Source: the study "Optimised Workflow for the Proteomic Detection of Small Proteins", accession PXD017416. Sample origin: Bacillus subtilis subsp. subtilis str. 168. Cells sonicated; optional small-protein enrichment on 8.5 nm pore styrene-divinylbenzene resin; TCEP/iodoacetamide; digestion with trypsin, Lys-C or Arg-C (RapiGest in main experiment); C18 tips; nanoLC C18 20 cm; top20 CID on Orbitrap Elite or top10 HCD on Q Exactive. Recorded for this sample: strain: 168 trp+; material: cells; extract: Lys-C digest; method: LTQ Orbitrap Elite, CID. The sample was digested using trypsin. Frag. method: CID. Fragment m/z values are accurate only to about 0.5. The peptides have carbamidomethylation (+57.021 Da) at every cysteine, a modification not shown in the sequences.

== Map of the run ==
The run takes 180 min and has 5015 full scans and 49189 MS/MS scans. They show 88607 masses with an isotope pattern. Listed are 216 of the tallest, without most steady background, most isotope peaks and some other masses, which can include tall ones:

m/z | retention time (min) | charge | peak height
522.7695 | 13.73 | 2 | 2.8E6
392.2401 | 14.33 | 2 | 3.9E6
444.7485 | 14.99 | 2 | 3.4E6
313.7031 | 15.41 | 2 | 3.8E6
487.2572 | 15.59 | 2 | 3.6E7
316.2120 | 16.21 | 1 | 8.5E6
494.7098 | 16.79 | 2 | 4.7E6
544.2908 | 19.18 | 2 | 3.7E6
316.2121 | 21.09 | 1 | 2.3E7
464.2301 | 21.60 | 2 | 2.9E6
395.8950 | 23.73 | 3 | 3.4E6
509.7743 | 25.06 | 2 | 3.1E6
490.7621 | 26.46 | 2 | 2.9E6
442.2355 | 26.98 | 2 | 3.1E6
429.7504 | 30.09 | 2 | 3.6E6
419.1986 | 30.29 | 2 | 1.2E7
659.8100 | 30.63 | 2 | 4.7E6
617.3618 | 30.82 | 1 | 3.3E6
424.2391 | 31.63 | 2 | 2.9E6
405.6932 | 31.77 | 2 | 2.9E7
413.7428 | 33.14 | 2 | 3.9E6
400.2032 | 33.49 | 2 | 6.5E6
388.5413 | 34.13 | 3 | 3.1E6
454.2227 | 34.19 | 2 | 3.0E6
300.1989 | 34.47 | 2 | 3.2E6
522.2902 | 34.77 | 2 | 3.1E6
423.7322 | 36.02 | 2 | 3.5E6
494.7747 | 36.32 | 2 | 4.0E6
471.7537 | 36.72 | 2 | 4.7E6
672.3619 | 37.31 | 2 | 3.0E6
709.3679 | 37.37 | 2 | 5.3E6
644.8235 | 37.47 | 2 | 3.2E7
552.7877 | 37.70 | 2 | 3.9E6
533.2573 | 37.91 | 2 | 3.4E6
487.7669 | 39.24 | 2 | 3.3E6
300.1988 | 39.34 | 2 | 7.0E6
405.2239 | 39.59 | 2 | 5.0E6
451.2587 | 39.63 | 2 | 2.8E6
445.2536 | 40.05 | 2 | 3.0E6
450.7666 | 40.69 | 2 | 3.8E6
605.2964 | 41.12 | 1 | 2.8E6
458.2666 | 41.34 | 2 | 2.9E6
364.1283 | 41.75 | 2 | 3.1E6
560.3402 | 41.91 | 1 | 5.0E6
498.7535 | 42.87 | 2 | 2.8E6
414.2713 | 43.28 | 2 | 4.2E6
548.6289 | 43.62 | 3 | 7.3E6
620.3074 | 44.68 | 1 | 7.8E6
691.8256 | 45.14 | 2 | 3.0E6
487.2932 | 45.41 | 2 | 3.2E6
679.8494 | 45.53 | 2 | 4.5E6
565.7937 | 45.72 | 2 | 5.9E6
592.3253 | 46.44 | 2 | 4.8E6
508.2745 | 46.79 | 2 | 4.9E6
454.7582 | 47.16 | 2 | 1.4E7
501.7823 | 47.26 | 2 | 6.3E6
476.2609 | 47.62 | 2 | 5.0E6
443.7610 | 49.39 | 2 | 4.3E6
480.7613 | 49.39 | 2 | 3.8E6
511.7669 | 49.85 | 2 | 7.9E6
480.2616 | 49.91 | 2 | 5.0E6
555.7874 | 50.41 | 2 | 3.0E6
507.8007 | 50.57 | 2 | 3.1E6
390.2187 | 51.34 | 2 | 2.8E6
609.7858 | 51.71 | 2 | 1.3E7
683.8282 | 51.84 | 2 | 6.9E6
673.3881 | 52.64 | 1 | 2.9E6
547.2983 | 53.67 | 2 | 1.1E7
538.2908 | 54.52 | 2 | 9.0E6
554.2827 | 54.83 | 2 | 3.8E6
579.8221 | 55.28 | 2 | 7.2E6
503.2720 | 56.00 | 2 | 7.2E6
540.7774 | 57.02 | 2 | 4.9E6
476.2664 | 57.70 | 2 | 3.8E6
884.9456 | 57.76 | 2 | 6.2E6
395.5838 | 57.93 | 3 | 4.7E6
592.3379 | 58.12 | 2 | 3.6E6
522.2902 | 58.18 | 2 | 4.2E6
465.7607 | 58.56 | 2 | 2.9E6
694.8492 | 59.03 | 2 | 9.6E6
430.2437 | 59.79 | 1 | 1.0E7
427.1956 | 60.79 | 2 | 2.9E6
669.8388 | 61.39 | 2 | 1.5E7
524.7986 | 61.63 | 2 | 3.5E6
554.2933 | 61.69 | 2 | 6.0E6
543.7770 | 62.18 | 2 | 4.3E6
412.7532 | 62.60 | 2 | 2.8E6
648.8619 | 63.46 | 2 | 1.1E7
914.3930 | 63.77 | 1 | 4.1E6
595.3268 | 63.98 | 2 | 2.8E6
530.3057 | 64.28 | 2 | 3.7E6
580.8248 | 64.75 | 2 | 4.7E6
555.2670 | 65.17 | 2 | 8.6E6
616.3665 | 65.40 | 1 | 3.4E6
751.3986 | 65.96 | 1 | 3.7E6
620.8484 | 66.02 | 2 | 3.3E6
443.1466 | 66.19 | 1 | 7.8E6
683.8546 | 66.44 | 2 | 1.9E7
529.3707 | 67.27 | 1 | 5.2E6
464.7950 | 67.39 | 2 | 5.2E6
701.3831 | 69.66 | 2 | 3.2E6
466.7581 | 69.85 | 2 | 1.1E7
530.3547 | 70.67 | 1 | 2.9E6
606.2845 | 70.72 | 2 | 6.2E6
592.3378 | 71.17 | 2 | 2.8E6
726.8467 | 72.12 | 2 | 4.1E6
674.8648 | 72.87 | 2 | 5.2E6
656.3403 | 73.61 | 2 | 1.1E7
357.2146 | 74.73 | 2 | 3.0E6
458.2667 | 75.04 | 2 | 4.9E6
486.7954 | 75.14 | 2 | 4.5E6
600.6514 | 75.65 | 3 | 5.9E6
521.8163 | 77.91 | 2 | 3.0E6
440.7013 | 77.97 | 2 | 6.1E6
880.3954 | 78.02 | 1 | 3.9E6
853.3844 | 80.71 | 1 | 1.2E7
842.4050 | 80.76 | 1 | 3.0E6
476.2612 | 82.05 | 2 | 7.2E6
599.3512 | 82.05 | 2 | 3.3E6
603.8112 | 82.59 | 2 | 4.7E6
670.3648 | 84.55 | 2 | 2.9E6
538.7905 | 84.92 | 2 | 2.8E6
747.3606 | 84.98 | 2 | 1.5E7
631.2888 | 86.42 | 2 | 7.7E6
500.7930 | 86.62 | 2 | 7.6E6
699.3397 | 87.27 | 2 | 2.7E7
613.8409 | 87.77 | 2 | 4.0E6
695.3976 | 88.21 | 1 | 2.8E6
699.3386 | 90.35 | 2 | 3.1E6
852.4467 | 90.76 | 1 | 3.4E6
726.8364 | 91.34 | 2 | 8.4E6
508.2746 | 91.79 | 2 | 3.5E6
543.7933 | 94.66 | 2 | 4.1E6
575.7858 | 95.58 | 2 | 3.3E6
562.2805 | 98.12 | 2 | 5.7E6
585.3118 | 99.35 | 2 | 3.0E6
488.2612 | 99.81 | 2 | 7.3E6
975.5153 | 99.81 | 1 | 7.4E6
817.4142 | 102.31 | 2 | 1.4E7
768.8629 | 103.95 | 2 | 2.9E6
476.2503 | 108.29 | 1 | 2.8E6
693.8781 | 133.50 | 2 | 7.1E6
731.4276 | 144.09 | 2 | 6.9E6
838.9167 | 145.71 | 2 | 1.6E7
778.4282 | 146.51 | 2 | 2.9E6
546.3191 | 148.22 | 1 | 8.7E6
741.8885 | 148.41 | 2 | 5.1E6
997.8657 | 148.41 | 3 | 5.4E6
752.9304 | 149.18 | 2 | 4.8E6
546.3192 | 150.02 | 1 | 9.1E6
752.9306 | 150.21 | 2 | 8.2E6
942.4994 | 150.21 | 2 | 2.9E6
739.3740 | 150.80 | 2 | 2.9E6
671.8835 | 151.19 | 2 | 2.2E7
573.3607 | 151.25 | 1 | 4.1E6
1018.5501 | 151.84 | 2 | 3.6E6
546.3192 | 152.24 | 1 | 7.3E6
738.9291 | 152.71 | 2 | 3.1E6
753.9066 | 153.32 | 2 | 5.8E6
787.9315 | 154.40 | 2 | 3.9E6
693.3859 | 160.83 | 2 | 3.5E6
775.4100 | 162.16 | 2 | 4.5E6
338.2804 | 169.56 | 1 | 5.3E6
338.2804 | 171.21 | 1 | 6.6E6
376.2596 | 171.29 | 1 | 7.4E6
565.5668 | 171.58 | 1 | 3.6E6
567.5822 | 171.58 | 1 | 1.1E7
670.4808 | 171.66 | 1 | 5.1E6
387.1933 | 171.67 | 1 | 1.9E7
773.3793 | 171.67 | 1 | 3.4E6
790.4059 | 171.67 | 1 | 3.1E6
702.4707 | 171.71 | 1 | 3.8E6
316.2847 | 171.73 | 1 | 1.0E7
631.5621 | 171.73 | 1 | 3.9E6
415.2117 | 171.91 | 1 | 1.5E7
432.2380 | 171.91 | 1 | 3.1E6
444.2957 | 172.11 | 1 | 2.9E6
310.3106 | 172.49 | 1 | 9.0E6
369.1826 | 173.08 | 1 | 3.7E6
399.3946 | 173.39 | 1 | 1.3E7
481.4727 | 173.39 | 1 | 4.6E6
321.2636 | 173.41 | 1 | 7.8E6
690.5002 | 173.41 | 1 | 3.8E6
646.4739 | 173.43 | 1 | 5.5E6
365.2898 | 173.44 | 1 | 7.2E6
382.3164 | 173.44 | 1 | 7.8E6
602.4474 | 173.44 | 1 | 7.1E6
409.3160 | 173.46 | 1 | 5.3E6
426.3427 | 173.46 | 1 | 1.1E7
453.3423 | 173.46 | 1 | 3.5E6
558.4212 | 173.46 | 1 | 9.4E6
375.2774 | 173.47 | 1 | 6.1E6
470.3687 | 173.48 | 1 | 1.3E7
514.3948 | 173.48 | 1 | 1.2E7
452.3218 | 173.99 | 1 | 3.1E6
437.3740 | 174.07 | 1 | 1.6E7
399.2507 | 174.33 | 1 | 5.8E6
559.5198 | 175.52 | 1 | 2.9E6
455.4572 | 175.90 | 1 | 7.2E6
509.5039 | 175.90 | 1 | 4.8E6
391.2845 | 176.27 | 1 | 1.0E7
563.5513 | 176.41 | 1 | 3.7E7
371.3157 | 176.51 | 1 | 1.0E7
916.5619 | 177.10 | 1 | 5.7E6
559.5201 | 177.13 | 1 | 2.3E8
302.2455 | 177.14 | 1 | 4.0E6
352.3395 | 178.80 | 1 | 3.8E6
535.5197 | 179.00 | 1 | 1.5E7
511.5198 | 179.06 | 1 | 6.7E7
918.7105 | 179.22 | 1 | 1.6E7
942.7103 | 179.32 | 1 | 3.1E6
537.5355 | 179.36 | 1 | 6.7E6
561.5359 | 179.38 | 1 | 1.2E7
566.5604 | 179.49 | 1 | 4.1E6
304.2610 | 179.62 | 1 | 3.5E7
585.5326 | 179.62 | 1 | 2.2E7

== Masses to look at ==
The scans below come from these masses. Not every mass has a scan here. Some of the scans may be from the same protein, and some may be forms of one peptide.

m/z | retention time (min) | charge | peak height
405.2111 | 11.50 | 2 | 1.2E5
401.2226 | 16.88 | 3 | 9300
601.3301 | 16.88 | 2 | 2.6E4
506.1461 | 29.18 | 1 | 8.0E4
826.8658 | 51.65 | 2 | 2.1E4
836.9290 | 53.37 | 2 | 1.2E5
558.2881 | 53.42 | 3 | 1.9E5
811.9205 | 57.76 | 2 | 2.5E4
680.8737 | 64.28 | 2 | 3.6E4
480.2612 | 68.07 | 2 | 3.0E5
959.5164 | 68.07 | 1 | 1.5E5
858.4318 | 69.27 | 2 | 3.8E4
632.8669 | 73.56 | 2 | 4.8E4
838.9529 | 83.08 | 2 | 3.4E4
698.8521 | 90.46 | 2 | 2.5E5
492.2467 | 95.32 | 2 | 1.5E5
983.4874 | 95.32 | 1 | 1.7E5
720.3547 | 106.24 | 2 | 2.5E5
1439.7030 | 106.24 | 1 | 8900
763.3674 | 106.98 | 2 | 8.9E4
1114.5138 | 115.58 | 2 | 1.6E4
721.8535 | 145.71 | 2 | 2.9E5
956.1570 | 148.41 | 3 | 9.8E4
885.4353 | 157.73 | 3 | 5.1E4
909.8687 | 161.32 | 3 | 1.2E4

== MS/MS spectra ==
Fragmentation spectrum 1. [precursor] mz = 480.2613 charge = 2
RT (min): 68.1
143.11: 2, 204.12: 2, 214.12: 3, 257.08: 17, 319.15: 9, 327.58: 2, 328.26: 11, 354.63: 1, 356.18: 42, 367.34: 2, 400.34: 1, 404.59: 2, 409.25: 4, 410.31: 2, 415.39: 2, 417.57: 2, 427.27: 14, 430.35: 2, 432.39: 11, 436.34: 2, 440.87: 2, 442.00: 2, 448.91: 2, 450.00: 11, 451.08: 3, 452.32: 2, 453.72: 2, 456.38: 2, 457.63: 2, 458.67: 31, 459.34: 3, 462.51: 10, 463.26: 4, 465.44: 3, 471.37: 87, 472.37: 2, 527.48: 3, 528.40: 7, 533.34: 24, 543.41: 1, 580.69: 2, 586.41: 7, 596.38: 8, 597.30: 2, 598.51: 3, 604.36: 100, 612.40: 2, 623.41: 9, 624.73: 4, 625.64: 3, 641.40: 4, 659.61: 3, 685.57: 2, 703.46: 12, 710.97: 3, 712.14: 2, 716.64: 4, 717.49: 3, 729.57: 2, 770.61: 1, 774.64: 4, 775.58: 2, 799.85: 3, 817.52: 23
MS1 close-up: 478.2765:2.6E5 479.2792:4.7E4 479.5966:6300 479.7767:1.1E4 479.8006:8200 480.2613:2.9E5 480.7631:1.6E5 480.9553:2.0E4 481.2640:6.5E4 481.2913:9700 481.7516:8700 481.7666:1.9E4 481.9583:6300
Sequence: [Carbamyl]-VNVATIDGK
Probability correct: 90%
Other candidates: none found
Source protein: Major biofilm matrix component (tasA, P54507)
Assigned peaks:
* 319.15 = y3
* 432.39 = y4
* 533.34 = y5
* 604.36 = y6
* 703.46 = y7
* 817.52 = y8
* 143.11 = b1
* 257.08 = b2
* 356.18 = b3
* 427.27 = b4
* 528.40 = b5
* 641.40 = b6
* 586.41 = y6-H2O
* 623.41 = b6-H2O
* 328.26 = a3
* 471.37 = precursor-H2O(2+)

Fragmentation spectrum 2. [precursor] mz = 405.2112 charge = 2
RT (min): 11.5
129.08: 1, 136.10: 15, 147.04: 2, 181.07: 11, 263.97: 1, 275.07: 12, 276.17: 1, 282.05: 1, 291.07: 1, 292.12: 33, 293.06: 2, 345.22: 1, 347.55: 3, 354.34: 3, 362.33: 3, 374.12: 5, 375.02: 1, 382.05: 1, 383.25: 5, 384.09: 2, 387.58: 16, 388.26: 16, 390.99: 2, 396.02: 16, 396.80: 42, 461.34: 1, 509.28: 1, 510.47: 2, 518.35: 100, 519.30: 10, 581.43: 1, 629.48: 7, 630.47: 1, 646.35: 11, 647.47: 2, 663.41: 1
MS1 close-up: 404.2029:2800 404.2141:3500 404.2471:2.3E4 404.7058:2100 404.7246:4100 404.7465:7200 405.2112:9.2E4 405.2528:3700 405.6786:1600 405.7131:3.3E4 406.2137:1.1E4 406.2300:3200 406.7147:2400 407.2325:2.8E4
Sequence: YQGNSIK
Probability correct: 99%
Other candidates: none found
Source protein: Major biofilm matrix component (tasA, P54507)
Assigned peaks:
* 147.04 = y1
* 518.35 = y5
* 646.35 = y6
* 292.12 = b2
* 629.48 = y6-NH3
* 275.07 = b2-NH3
* 396.02 = precursor-H2O(2+)
* 519.30 = y5 M+1
* 630.47 = y6-NH3 M+1
* 647.47 = y6 M+1

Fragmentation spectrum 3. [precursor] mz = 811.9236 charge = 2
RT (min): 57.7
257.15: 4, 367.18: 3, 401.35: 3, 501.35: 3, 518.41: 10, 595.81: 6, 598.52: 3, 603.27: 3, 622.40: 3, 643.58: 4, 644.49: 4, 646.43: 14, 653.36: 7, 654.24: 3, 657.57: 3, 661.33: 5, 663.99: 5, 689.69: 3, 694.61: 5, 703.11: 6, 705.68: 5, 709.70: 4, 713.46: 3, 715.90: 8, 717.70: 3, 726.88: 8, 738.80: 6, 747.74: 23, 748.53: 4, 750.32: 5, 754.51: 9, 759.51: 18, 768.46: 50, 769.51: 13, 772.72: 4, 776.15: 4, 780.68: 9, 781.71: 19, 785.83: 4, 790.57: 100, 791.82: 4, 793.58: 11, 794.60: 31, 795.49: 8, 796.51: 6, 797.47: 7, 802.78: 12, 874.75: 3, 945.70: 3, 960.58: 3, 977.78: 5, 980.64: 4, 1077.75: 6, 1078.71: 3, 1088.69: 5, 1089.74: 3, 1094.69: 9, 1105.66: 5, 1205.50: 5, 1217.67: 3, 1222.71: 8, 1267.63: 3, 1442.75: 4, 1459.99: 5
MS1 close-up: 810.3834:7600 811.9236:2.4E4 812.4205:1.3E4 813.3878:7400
Compared with scan 2, this peptide measures about 813.42 Da heavier. Shared peaks include scan 2's y5 and y6. Shifted by that mass: scan 2's b2 to 1105.66 (b9 here).
Sequence: GLMVQNK[Carbamyl]YQGNSIK
Probability correct: 90%
Other candidates: none found
Source protein: Major biofilm matrix component (tasA, P54507)
Assigned peaks:
* 518.41 = y5
* 646.43 = y6
* 980.64 = y8
* 1094.69 = y9
* 1222.71 = y10
* 726.88 = y12(2+)
* 401.35 = b4
* 643.58 = b6
* 1105.66 = b9
* 797.47 = b7-NH3
* 960.58 = b8-NH3
* 1088.69 = b9-NH3
* 802.78 = precursor-H2O(2+)
* 1089.74 = b9-NH3 M+1

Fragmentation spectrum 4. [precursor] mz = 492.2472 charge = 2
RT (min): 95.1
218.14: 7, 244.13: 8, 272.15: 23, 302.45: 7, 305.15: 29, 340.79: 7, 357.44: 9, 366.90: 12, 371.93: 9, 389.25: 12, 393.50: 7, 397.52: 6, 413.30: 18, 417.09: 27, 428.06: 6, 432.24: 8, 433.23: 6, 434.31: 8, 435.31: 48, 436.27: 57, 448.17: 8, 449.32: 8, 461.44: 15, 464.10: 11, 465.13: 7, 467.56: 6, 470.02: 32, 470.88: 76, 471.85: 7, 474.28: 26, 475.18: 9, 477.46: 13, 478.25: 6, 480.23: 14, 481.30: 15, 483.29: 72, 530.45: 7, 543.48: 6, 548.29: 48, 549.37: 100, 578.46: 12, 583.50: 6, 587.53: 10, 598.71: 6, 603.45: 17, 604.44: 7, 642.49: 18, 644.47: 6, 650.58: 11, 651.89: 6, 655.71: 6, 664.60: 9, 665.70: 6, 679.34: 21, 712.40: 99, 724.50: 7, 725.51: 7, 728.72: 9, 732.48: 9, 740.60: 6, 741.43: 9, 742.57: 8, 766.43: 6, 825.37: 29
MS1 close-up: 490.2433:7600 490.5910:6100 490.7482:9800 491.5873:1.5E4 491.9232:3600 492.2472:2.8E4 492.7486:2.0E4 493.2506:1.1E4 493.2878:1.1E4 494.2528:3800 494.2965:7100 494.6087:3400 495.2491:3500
Sequence: [Carbamyl]-DLYLMSAK
Probability correct: 85%
Other candidates: none found
Source protein: Major biofilm matrix component (tasA, P54507)
Assigned peaks:
* 218.14 = y2
* 305.15 = y3
* 436.27 = y4
* 549.37 = y5
* 712.40 = y6
* 825.37 = y7
* 413.30 = y7(2+)
* 272.15 = b2
* 435.31 = b3
* 548.29 = b4
* 679.34 = b5
* 766.43 = b6
* 244.13 = a2
* 483.29 = precursor-H2O(2+)

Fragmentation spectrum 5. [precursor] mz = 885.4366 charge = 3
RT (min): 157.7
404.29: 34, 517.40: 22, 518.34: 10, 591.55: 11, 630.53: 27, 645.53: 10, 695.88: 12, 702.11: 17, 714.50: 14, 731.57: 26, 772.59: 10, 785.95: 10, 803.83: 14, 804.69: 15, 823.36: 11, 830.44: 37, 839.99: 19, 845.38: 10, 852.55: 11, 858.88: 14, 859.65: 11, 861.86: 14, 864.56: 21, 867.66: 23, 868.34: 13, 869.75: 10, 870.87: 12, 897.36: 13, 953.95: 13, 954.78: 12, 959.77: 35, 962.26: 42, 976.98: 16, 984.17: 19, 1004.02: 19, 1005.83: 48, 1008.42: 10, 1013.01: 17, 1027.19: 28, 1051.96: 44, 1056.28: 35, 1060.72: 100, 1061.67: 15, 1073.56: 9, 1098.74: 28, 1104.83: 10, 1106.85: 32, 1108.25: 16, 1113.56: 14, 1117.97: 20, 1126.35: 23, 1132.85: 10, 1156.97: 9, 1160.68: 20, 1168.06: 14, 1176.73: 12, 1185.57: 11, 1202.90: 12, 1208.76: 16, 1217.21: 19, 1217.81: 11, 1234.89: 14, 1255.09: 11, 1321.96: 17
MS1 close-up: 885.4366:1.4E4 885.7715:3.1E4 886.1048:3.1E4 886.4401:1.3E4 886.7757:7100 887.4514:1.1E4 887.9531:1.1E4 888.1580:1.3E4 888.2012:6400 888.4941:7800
Sequence: [Carbamyl]-ANGGSNTSPEDFLSQFEVTLLTVGK
Probability correct: 55%
Other candidates: none found
Source protein: Major biofilm matrix component (tasA, P54507), if the peptide is right
Assigned peaks:
* 404.29 = y4
* 517.40 = y5
* 630.53 = y6
* 731.57 = y7
* 830.44 = y8
* 959.77 = y9
* 1106.85 = y10
* 1234.89 = y11
* 1321.96 = y12
* 962.26 = y17(2+)
* 1005.83 = y18(2+)
* 1056.28 = y19(2+)
* 1113.56 = y20(2+)
* 1156.97 = y21(2+)
* 1185.57 = y22(2+)
* 645.53 = b7
* 1073.56 = b11
* 1013.01 = b19(2+)
* 1126.35 = b21(2+)
* 1255.09 = b24(2+)
* 702.11 = b14-H2O(2+)
* 1060.72 = b20-H2O(2+)
* 714.50 = y7-NH3 or b8-H2O
* 518.34 = y5 M+1

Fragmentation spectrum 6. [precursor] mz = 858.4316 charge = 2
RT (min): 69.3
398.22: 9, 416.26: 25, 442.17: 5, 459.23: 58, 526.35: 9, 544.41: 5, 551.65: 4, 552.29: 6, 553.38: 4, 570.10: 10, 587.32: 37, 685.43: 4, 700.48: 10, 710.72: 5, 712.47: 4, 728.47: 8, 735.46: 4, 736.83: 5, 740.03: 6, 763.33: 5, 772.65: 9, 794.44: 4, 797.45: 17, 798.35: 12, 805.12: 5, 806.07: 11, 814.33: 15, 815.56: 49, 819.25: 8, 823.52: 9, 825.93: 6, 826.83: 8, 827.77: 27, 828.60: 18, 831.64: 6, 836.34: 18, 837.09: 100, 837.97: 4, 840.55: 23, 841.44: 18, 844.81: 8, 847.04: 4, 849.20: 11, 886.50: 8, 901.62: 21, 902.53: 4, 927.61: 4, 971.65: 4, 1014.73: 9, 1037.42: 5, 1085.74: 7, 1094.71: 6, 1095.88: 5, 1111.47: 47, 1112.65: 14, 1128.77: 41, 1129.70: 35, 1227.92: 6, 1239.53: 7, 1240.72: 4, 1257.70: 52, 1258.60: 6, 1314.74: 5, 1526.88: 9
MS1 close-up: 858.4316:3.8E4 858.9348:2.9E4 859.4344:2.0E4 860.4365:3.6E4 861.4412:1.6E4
Sequence: no confident match

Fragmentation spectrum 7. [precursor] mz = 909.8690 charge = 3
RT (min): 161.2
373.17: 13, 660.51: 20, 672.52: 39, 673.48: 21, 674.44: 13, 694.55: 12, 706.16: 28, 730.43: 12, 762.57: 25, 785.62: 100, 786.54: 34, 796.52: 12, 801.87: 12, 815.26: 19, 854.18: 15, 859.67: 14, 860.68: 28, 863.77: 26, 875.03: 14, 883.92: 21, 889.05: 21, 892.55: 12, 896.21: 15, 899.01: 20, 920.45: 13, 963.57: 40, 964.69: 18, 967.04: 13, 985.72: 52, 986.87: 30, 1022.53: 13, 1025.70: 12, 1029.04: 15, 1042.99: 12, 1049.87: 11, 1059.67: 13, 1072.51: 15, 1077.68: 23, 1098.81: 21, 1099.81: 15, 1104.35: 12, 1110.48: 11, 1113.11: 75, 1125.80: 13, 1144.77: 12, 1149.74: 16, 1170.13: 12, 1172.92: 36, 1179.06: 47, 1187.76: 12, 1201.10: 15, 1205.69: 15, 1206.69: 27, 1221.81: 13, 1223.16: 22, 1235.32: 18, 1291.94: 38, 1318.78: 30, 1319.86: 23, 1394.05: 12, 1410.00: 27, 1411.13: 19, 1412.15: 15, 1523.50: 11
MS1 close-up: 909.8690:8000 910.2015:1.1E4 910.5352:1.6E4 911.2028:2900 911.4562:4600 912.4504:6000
Sequence: SAEGQGSLFSIQLPLTLSIISVLLIK
Probability correct: 90%
Other candidates: none found
Source protein: Chemotaxis protein CheA (cheA, P29072)
Assigned peaks:
* 672.52 = y6
* 785.62 = y7
* 985.72 = y9
* 1098.81 = y10
* 1410.00 = y13
* 730.43 = b8
* 1077.68 = b11
* 1205.69 = b12
* 1318.78 = b13
* 1059.67 = b11-H2O
* 673.48 = y6 M+1
* 786.54 = y7 M+1
* 986.87 = y9 M+1
* 1319.86 = b13 M+1
* 1411.13 = y13 M+1

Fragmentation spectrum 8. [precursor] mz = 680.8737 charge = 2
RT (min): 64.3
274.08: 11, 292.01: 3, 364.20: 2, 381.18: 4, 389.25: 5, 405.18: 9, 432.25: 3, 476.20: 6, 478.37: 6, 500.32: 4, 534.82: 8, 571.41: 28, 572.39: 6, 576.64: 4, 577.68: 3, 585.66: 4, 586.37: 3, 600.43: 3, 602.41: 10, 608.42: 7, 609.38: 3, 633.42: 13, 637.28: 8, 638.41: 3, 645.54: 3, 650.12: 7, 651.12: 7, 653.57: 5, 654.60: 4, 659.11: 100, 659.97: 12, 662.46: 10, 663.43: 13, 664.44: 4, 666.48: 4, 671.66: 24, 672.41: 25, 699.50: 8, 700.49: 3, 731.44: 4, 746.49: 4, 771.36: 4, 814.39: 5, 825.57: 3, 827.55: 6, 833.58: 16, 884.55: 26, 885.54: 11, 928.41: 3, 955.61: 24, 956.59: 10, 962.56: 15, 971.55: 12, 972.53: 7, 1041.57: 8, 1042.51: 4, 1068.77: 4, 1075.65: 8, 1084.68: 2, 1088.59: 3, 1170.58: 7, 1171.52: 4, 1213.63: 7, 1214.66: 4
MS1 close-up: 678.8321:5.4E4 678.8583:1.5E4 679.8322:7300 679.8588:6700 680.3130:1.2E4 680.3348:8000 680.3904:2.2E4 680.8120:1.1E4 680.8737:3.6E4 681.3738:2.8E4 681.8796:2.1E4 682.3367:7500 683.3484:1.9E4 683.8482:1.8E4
Sequence: [Carbamyl]-NKLESLGGSVSVK
Probability correct: 85%
Other candidates: none found
Source protein: Chemotaxis protein CheA (cheA, P29072)
Assigned peaks:
* 432.25 = y4
* 633.42 = y7
* 746.49 = y8
* 833.58 = y9
* 962.56 = y10
* 1075.65 = y11
* 602.41 = y12(2+)
* 381.18 = b3-H2O
* 825.57 = b8-NH3
* 500.32 = a4

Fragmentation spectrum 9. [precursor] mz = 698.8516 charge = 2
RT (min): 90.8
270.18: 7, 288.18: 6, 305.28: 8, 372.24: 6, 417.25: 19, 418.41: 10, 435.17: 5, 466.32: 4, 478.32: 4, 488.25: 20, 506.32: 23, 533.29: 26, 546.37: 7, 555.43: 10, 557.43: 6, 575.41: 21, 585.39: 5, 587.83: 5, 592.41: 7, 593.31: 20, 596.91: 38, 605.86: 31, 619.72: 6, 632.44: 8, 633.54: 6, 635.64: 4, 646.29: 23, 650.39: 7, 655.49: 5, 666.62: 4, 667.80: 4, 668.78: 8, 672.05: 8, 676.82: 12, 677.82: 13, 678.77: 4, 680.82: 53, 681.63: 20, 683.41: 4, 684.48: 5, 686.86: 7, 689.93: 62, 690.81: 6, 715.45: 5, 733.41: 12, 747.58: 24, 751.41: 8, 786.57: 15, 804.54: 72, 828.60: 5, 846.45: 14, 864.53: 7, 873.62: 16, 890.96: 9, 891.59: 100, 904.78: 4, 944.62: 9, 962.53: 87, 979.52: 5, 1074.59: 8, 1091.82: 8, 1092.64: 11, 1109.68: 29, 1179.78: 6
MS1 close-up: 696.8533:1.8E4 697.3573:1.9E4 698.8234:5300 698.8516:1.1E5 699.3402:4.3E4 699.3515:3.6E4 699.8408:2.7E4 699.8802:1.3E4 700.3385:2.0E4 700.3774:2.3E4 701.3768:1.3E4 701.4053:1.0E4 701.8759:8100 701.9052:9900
Sequence: DATFASGTLDLSAK
Probability correct: 99%
Other candidates: none found
Source protein: Major biofilm matrix component (tasA, P54507)
Assigned peaks:
* 305.28 = y3
* 533.29 = y5
* 747.58 = y7
* 804.54 = y8
* 891.59 = y9
* 962.53 = y10
* 1109.68 = y11
* 555.43 = y11(2+)
* 605.86 = y12(2+)
* 288.18 = b3
* 435.17 = b4
* 506.32 = b5
* 593.31 = b6
* 650.39 = b7
* 751.41 = b8
* 864.53 = b9
* 979.52 = b10
* 1092.64 = b11
* 1179.78 = b12
* 786.57 = y8-H2O
* 873.62 = y9-H2O
* 944.62 = y10-H2O
* 596.91 = y12-H2O(2+)
* 270.18 = b3-H2O
* 417.25 = b4-H2O
* 488.25 = b5-H2O
* 575.41 = b6-H2O
* 733.41 = b8-H2O
* 846.45 = b9-H2O
* 1074.59 = b11-H2O
* 478.32 = a5
* 632.44 = b7-H2O or y13-H2O(2+)
* 689.93 = precursor-H2O(2+)

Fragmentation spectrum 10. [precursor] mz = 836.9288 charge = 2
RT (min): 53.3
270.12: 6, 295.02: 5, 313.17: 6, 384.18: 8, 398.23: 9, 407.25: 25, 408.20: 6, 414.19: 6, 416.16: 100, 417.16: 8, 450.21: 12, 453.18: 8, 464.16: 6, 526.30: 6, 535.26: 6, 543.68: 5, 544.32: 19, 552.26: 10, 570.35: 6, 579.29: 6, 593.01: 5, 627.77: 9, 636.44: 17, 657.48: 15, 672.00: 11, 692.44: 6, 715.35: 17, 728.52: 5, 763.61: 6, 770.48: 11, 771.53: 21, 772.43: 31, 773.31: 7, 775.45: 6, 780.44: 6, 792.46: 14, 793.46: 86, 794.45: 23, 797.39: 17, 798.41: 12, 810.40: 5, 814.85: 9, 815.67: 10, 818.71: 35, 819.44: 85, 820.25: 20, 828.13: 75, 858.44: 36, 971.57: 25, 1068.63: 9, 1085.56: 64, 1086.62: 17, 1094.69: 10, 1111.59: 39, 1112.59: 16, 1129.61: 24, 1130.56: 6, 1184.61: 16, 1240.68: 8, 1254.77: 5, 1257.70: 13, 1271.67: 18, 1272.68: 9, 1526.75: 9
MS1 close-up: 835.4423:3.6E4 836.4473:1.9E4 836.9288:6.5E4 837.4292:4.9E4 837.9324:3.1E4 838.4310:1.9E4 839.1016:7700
Sequence: ENSASVNLSNLKPGDK
Probability correct: 99%
Other candidates: none found
Source protein: Major biofilm matrix component (tasA, P54507)
Assigned peaks:
* 416.16 = y4
* 544.32 = y5
* 657.48 = y6
* 771.53 = y7
* 858.44 = y8
* 971.57 = y9
* 1085.56 = y10
* 1184.61 = y11
* 593.01 = y11(2+)
* 1271.67 = y12
* 636.44 = y12(2+)
* 672.00 = y13(2+)
* 715.35 = y14(2+)
* 772.43 = y15(2+)
* 1129.61 = b11
* 1257.70 = b12
* 1526.75 = b15
* 398.23 = y4-H2O
* 526.30 = y5-H2O
* 1068.63 = y10-NH3
* 1254.77 = y12-NH3
* 313.17 = b3-H2O
* 384.18 = b4-H2O
* 570.35 = b6-H2O
* 797.39 = b8-H2O
* 1111.59 = b11-H2O
* 1240.68 = b12-NH3
* 828.13 = precursor-H2O(2+)
* 417.16 = y4 M+1
* 1086.62 = y10 M+1
* 1112.59 = b11-H2O M+1
* 1130.56 = b11 M+1
* 1272.68 = y12 M+1

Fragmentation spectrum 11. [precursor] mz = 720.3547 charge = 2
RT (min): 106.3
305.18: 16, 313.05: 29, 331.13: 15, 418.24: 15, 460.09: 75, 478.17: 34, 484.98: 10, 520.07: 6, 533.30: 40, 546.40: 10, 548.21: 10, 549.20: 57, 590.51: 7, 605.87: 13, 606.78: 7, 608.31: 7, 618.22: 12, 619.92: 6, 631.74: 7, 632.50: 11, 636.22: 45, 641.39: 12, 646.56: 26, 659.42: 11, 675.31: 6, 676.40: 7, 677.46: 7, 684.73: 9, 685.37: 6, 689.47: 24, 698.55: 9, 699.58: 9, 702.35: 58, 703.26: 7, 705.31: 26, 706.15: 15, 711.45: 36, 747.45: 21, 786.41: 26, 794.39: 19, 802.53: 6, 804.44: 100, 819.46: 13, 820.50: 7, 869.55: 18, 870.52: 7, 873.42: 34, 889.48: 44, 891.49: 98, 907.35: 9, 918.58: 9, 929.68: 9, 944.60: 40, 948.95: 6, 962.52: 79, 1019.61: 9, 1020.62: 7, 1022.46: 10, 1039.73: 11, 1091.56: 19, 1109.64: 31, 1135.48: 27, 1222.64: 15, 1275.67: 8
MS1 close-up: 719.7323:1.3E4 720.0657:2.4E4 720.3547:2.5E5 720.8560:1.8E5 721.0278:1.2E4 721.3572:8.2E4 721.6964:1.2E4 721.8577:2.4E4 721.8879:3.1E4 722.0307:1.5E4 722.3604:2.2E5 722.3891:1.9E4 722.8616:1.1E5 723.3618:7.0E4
Compared with scan 9, the neutral mass is about 43.01 Da heavier. The peaks in common include that scan's y3, y5, y7, y8, y9, y10, y11 and y12(2+). Shifted by that mass: scan 9's b3 to 331.13, b4 to 478.17, b5 to 549.20, b6 to 636.22, b8 to 794.39.
Sequence: [Carbamyl]-DATFASGTLDLSAK
Probability correct: 90%
Other candidates: none found
Source protein: Major biofilm matrix component (tasA, P54507)
Assigned peaks:
* 305.18 = y3
* 418.24 = y4
* 533.30 = y5
* 747.45 = y7
* 804.44 = y8
* 891.49 = y9
* 962.52 = y10
* 1109.64 = y11
* 605.87 = y12(2+)
* 641.39 = y13(2+)
* 331.13 = b3
* 478.17 = b4
* 549.20 = b5
* 636.22 = b6
* 794.39 = b8
* 907.35 = b9
* 1022.46 = b10
* 1135.48 = b11
* 1222.64 = b12
* 786.41 = y8-H2O
* 1091.56 = y11-H2O
* 546.40 = y11-H2O(2+)
* 632.50 = y13-H2O(2+)
* 313.05 = b3-H2O
* 460.09 = b4-H2O
* 618.22 = b6-H2O
* 675.31 = b7-H2O
* 889.48 = b9-H2O
* 1275.67 = b13-H2O
* 608.31 = a6
* 711.45 = precursor-H2O(2+)

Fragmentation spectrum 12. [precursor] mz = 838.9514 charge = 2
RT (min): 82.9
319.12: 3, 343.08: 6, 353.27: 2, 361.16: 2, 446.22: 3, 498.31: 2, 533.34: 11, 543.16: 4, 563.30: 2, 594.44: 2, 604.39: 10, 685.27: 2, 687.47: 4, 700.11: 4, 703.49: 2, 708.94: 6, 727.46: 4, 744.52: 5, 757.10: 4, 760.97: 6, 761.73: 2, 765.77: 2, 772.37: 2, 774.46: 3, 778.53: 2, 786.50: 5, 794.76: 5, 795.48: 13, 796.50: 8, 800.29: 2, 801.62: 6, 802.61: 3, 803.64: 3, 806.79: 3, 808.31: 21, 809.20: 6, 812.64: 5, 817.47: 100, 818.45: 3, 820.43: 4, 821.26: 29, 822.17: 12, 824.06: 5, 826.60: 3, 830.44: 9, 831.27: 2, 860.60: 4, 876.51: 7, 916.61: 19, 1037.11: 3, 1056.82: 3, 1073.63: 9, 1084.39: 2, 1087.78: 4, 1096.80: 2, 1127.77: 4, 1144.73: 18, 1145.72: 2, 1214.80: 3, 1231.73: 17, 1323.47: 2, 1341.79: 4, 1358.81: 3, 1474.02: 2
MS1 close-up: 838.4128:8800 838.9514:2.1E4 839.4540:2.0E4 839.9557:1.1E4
Compared with scan 1, the neutral mass is about 717.38 Da heavier. Shared peaks include that scan's y3, y6, y7 and y8. Moved by the same mass: that scan's b1 to 860.60 (b8 here), b3 to 1073.63 (b10 here), b6 to 1358.81 (b13 here).
Sequence: FLNASGK[Carbamyl]VNVATIDGK
Probability correct: 90%
Other candidates: none found
Source protein: Major biofilm matrix component (tasA, P54507)
Assigned peaks:
* 319.12 = y3
* 604.39 = y6
* 703.49 = y7
* 817.47 = y8
* 916.61 = y9
* 1087.78 = y10
* 1144.73 = y11
* 1231.73 = y12
* 708.94 = y14(2+)
* 446.22 = b4
* 860.60 = b8
* 1073.63 = b10
* 1358.81 = b13
* 744.52 = b7-NH3
* 1341.79 = b13-NH3
* 533.34 = b5 or y5
* 818.45 = y8 M+1
* 1145.72 = y11 M+1

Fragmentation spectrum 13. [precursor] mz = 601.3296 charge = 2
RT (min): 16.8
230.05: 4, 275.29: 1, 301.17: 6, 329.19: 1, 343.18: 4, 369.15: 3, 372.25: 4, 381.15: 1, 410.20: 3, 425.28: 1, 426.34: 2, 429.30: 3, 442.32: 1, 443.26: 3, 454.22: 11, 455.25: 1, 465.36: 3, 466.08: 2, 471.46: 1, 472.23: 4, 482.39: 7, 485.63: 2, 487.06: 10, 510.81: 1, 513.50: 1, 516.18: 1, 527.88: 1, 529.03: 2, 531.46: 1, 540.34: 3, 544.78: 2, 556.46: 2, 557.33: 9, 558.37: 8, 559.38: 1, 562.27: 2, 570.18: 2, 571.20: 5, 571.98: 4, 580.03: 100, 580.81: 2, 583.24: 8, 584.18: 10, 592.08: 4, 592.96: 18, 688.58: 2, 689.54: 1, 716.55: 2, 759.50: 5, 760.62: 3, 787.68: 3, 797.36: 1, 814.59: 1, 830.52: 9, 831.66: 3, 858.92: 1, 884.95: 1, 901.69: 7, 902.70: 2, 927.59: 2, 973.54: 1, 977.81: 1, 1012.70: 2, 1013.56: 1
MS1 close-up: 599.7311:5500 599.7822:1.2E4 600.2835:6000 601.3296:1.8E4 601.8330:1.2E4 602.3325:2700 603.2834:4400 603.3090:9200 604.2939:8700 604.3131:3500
Sequence: NDAAAAEK[Carbamyl]IKK
Probability correct: 85%
Other candidates: none found
Source protein: Major biofilm matrix component (tasA, P54507)
Assigned peaks:
* 759.50 = y6
* 830.52 = y7
* 901.69 = y8
* 487.06 = y9(2+)
* 230.05 = b2
* 301.17 = b3
* 372.25 = b4
* 443.26 = b5
* 760.62 = y6 M+1
* 831.66 = y7 M+1
* 902.70 = y8 M+1

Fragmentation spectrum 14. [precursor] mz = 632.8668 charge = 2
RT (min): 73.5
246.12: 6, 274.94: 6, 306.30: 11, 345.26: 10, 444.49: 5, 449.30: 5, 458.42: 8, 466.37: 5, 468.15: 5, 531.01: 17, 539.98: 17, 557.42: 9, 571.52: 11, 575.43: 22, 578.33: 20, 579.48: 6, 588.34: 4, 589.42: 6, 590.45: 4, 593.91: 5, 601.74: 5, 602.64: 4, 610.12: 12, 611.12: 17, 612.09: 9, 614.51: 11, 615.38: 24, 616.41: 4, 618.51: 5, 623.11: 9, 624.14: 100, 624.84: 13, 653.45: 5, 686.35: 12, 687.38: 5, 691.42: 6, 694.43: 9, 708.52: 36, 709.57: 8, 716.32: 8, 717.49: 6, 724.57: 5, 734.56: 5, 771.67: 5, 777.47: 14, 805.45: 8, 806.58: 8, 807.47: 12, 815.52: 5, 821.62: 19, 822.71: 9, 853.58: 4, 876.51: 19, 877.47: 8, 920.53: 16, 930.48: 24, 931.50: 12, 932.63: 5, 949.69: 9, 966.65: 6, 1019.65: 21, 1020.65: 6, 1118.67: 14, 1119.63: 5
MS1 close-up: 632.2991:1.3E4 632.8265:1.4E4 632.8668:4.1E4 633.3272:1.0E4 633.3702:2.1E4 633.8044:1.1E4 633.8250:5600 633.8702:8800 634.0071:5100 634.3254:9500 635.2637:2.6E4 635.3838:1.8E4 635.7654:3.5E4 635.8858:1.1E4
Sequence: DAEQLHIIVVK
Probability correct: 99%
Other candidates: none found
Source protein: Chemotaxis protein CheA (cheA, P29072)
Assigned peaks:
* 246.12 = y2
* 345.26 = y3
* 458.42 = y4
* 571.52 = y5
* 708.52 = y6
* 821.62 = y7
* 949.69 = y8
* 539.98 = y9(2+)
* 575.43 = y10(2+)
* 557.42 = b5
* 694.43 = b6
* 807.47 = b7
* 920.53 = b8
* 1019.65 = b9
* 1118.67 = b10
* 691.42 = y6-NH3
* 531.01 = y9-H2O(2+)
* 624.14 = precursor-H2O(2+)
* 709.57 = y6 M+1
* 822.71 = y7 M+1
* 1020.65 = b9 M+1
* 1119.63 = b10 M+1

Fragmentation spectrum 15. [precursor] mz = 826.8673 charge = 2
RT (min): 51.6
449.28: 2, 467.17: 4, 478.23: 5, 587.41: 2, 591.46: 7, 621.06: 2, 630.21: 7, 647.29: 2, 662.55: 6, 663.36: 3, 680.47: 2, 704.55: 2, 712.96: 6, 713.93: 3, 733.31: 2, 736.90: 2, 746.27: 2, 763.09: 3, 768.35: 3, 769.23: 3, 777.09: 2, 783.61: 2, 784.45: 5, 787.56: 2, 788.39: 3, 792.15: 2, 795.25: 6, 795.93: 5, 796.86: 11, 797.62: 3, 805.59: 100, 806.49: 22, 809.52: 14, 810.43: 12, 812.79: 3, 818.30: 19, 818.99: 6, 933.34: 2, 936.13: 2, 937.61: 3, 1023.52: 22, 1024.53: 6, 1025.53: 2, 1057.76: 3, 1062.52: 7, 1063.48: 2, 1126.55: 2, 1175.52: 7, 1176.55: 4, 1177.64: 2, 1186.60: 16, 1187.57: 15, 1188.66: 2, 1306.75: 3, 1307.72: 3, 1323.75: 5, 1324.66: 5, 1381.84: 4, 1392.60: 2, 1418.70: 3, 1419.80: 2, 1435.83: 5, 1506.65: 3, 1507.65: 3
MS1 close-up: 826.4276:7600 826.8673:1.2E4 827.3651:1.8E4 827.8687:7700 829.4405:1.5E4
Sequence: [Carbamyl]-GQTHYSSEEIMEAK
Probability correct: 85%
Other candidates: none found
Source protein: Glutamate 5-kinase 1 (proB, P39820)
Assigned peaks:
* 478.23 = y4
* 591.46 = y5
* 1023.52 = y9
* 1186.60 = y10
* 1323.75 = y11
* 662.55 = y11(2+)
* 712.96 = y12(2+)
* 777.09 = y13(2+)
* 467.17 = b4
* 630.21 = b5
* 933.34 = b8
* 1062.52 = b9
* 1175.52 = b10
* 1435.83 = b12
* 1506.65 = b13
* 449.28 = b4-H2O
* 1418.70 = b12-NH3
* 1024.53 = y9 M+1
* 1063.48 = b9 M+1
* 1176.55 = b10 M+1
* 1324.66 = y11 M+1
* 1419.80 = b12-NH3 M+1
* 1507.65 = b13 M+1

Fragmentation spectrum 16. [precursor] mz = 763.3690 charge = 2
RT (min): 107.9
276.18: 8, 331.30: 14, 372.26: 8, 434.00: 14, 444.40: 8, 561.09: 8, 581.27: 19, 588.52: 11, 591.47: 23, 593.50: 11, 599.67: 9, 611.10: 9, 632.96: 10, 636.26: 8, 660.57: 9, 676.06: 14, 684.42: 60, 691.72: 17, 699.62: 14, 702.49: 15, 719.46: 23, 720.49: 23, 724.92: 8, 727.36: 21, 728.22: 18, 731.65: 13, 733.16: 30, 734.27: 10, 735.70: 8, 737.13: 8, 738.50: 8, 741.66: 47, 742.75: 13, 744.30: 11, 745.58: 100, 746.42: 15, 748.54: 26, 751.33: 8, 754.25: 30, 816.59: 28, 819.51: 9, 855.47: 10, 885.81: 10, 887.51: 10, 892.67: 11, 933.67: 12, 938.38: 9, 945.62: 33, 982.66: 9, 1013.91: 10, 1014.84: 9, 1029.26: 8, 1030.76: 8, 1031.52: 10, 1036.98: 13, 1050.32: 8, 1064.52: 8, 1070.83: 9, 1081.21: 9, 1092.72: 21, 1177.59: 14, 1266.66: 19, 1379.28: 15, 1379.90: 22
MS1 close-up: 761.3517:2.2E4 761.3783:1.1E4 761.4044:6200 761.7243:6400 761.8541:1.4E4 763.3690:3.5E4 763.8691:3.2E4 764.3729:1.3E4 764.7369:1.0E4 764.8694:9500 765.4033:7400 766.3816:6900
Sequence: [Carbamyl]-DFQFENNGSLAIK
Probability correct: 85%
Other candidates: none found
Source protein: Major biofilm matrix component (tasA, P54507)
Assigned peaks:
* 331.30 = y3
* 444.40 = y4
* 588.52 = y6
* 702.49 = y7
* 816.59 = y8
* 945.62 = y9
* 1092.72 = y10
* 611.10 = y11(2+)
* 684.42 = y12(2+)
* 581.27 = b4
* 938.38 = b7
* 1266.66 = b11
* 1064.52 = b9-H2O
* 1177.59 = b10-H2O
* 754.25 = precursor-H2O(2+)

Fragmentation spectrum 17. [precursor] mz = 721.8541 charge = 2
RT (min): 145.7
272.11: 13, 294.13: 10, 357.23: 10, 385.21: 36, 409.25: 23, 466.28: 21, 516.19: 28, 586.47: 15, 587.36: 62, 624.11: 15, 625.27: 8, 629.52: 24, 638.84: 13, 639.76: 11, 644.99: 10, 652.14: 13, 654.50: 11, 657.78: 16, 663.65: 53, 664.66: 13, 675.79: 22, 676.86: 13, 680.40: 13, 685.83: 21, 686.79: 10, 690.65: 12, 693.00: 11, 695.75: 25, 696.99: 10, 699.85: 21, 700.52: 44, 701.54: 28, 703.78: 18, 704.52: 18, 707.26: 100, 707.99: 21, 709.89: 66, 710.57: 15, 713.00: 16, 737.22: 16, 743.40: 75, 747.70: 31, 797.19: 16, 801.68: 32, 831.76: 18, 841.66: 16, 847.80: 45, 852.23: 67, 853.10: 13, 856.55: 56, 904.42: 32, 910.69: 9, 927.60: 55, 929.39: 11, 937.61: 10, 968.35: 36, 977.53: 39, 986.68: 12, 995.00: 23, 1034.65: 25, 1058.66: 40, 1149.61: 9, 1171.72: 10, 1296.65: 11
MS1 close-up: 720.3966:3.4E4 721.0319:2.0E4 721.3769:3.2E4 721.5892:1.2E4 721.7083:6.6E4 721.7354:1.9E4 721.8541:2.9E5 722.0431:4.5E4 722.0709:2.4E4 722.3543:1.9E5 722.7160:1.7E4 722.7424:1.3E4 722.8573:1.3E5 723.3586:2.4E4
Sequence: [Carbamyl]-EVLMALNYGDFK
Probability correct: 90%
Other candidates: none found
Source protein: Major biofilm matrix component (tasA, P54507)
Assigned peaks:
* 294.13 = y2
* 409.25 = y3
* 466.28 = y4
* 629.52 = y5
* 743.40 = y6
* 856.55 = y7
* 927.60 = y8
* 1058.66 = y9
* 1171.72 = y10
* 586.47 = y10(2+)
* 272.11 = b2
* 385.21 = b3
* 516.19 = b4
* 587.36 = b5
* 700.52 = b6
* 977.53 = b8
* 1034.65 = b9
* 1149.61 = b10
* 1296.65 = b11
* 357.23 = a3
* 713.00 = precursor-H2O(2+)

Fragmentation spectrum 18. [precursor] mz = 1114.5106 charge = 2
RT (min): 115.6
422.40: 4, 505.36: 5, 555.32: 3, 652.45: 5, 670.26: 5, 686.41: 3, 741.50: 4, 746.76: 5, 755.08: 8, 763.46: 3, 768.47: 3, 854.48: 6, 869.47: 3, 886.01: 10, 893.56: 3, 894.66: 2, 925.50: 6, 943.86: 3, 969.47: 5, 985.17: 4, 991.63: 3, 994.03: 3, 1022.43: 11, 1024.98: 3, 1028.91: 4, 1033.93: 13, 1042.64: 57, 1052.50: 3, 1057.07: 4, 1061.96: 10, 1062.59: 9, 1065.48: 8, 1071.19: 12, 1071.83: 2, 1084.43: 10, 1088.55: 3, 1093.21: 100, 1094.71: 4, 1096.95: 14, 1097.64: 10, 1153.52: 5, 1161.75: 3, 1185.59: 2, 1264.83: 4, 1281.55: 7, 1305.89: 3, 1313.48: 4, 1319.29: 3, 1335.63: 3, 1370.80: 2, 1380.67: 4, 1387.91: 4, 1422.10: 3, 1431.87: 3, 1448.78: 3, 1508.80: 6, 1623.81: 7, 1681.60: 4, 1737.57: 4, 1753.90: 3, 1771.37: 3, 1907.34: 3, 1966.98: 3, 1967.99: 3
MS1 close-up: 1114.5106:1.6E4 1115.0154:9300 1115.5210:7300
Sequence: [Carbamyl]-TPTDFDQVQMEIQFKDDK
Probability correct: 90%
Other candidates: none found
Source protein: Major biofilm matrix component (tasA, P54507)
Assigned peaks:
* 505.36 = y4
* 652.45 = y5
* 893.56 = y7
* 1022.43 = y8
* 1153.52 = y9
* 1281.55 = y10
* 1380.67 = y11
* 1508.80 = y12
* 755.08 = y12(2+)
* 1623.81 = y13
* 886.01 = y14(2+)
* 994.03 = y16(2+)
* 1042.64 = y17(2+)
* 1335.63 = b11
* 1448.78 = b12
* 1966.98 = b16
* 763.46 = y6-NH3
* 1753.90 = y14-NH3
* 1033.93 = y17-H2O(2+) or y17-NH3(2+)
* 1967.99 = b16 M+1

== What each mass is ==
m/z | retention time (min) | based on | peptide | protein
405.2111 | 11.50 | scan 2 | YQGNSIK | tasA
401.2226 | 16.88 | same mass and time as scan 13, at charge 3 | NDAAAAEK[Carbamyl]IKK | tasA
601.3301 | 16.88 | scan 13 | NDAAAAEK[Carbamyl]IKK | tasA
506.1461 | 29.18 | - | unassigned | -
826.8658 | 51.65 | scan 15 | [Carbamyl]-GQTHYSSEEIMEAK | proB
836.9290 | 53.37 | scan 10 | ENSASVNLSNLKPGDK | tasA
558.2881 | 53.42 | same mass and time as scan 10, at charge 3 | ENSASVNLSNLKPGDK | tasA
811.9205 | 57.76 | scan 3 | GLMVQNK[Carbamyl]YQGNSIK | tasA
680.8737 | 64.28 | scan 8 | [Carbamyl]-NKLESLGGSVSVK | cheA
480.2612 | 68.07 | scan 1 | [Carbamyl]-VNVATIDGK | tasA
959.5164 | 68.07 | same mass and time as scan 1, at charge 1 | [Carbamyl]-VNVATIDGK | tasA
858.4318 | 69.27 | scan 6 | unassigned | -
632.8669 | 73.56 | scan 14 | DAEQLHIIVVK | cheA
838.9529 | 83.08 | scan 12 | FLNASGK[Carbamyl]VNVATIDGK | tasA
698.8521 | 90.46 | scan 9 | DATFASGTLDLSAK | tasA
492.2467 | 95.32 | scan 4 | [Carbamyl]-DLYLMSAK | tasA
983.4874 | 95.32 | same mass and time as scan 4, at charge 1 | [Carbamyl]-DLYLMSAK | tasA
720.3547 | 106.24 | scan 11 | [Carbamyl]-DATFASGTLDLSAK | tasA
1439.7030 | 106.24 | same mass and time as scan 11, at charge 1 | [Carbamyl]-DATFASGTLDLSAK | tasA
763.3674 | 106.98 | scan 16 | [Carbamyl]-DFQFENNGSLAIK | tasA
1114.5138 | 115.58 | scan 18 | [Carbamyl]-TPTDFDQVQMEIQFKDDK | tasA
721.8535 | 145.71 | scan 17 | [Carbamyl]-EVLMALNYGDFK | tasA
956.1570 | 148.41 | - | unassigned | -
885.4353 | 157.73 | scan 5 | [Carbamyl]-ANGGSNTSPEDFLSQFEVTLLTVGK (uncertain) | tasA, if the peptide is right
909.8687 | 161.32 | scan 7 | SAEGQGSLFSIQLPLTLSIISVLLIK | cheA

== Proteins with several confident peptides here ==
- Scans 1, 2, 3, 4, 9, 10, 11, 12, 13, 16, 17 and 18: 11 peptides of Major biofilm matrix component (tasA, P54507). These scans cover residues 36-65, 69-93, 137-155, 161-176, 187-204 and 210-223 of its 261 residues. Scan 5 may belong here too.
- Scans 7, 8 and 14: 3 peptides of Chemotaxis protein CheA (cheA, P29072). These scans cover residues 511-549 and 606-616 of its 672 residues.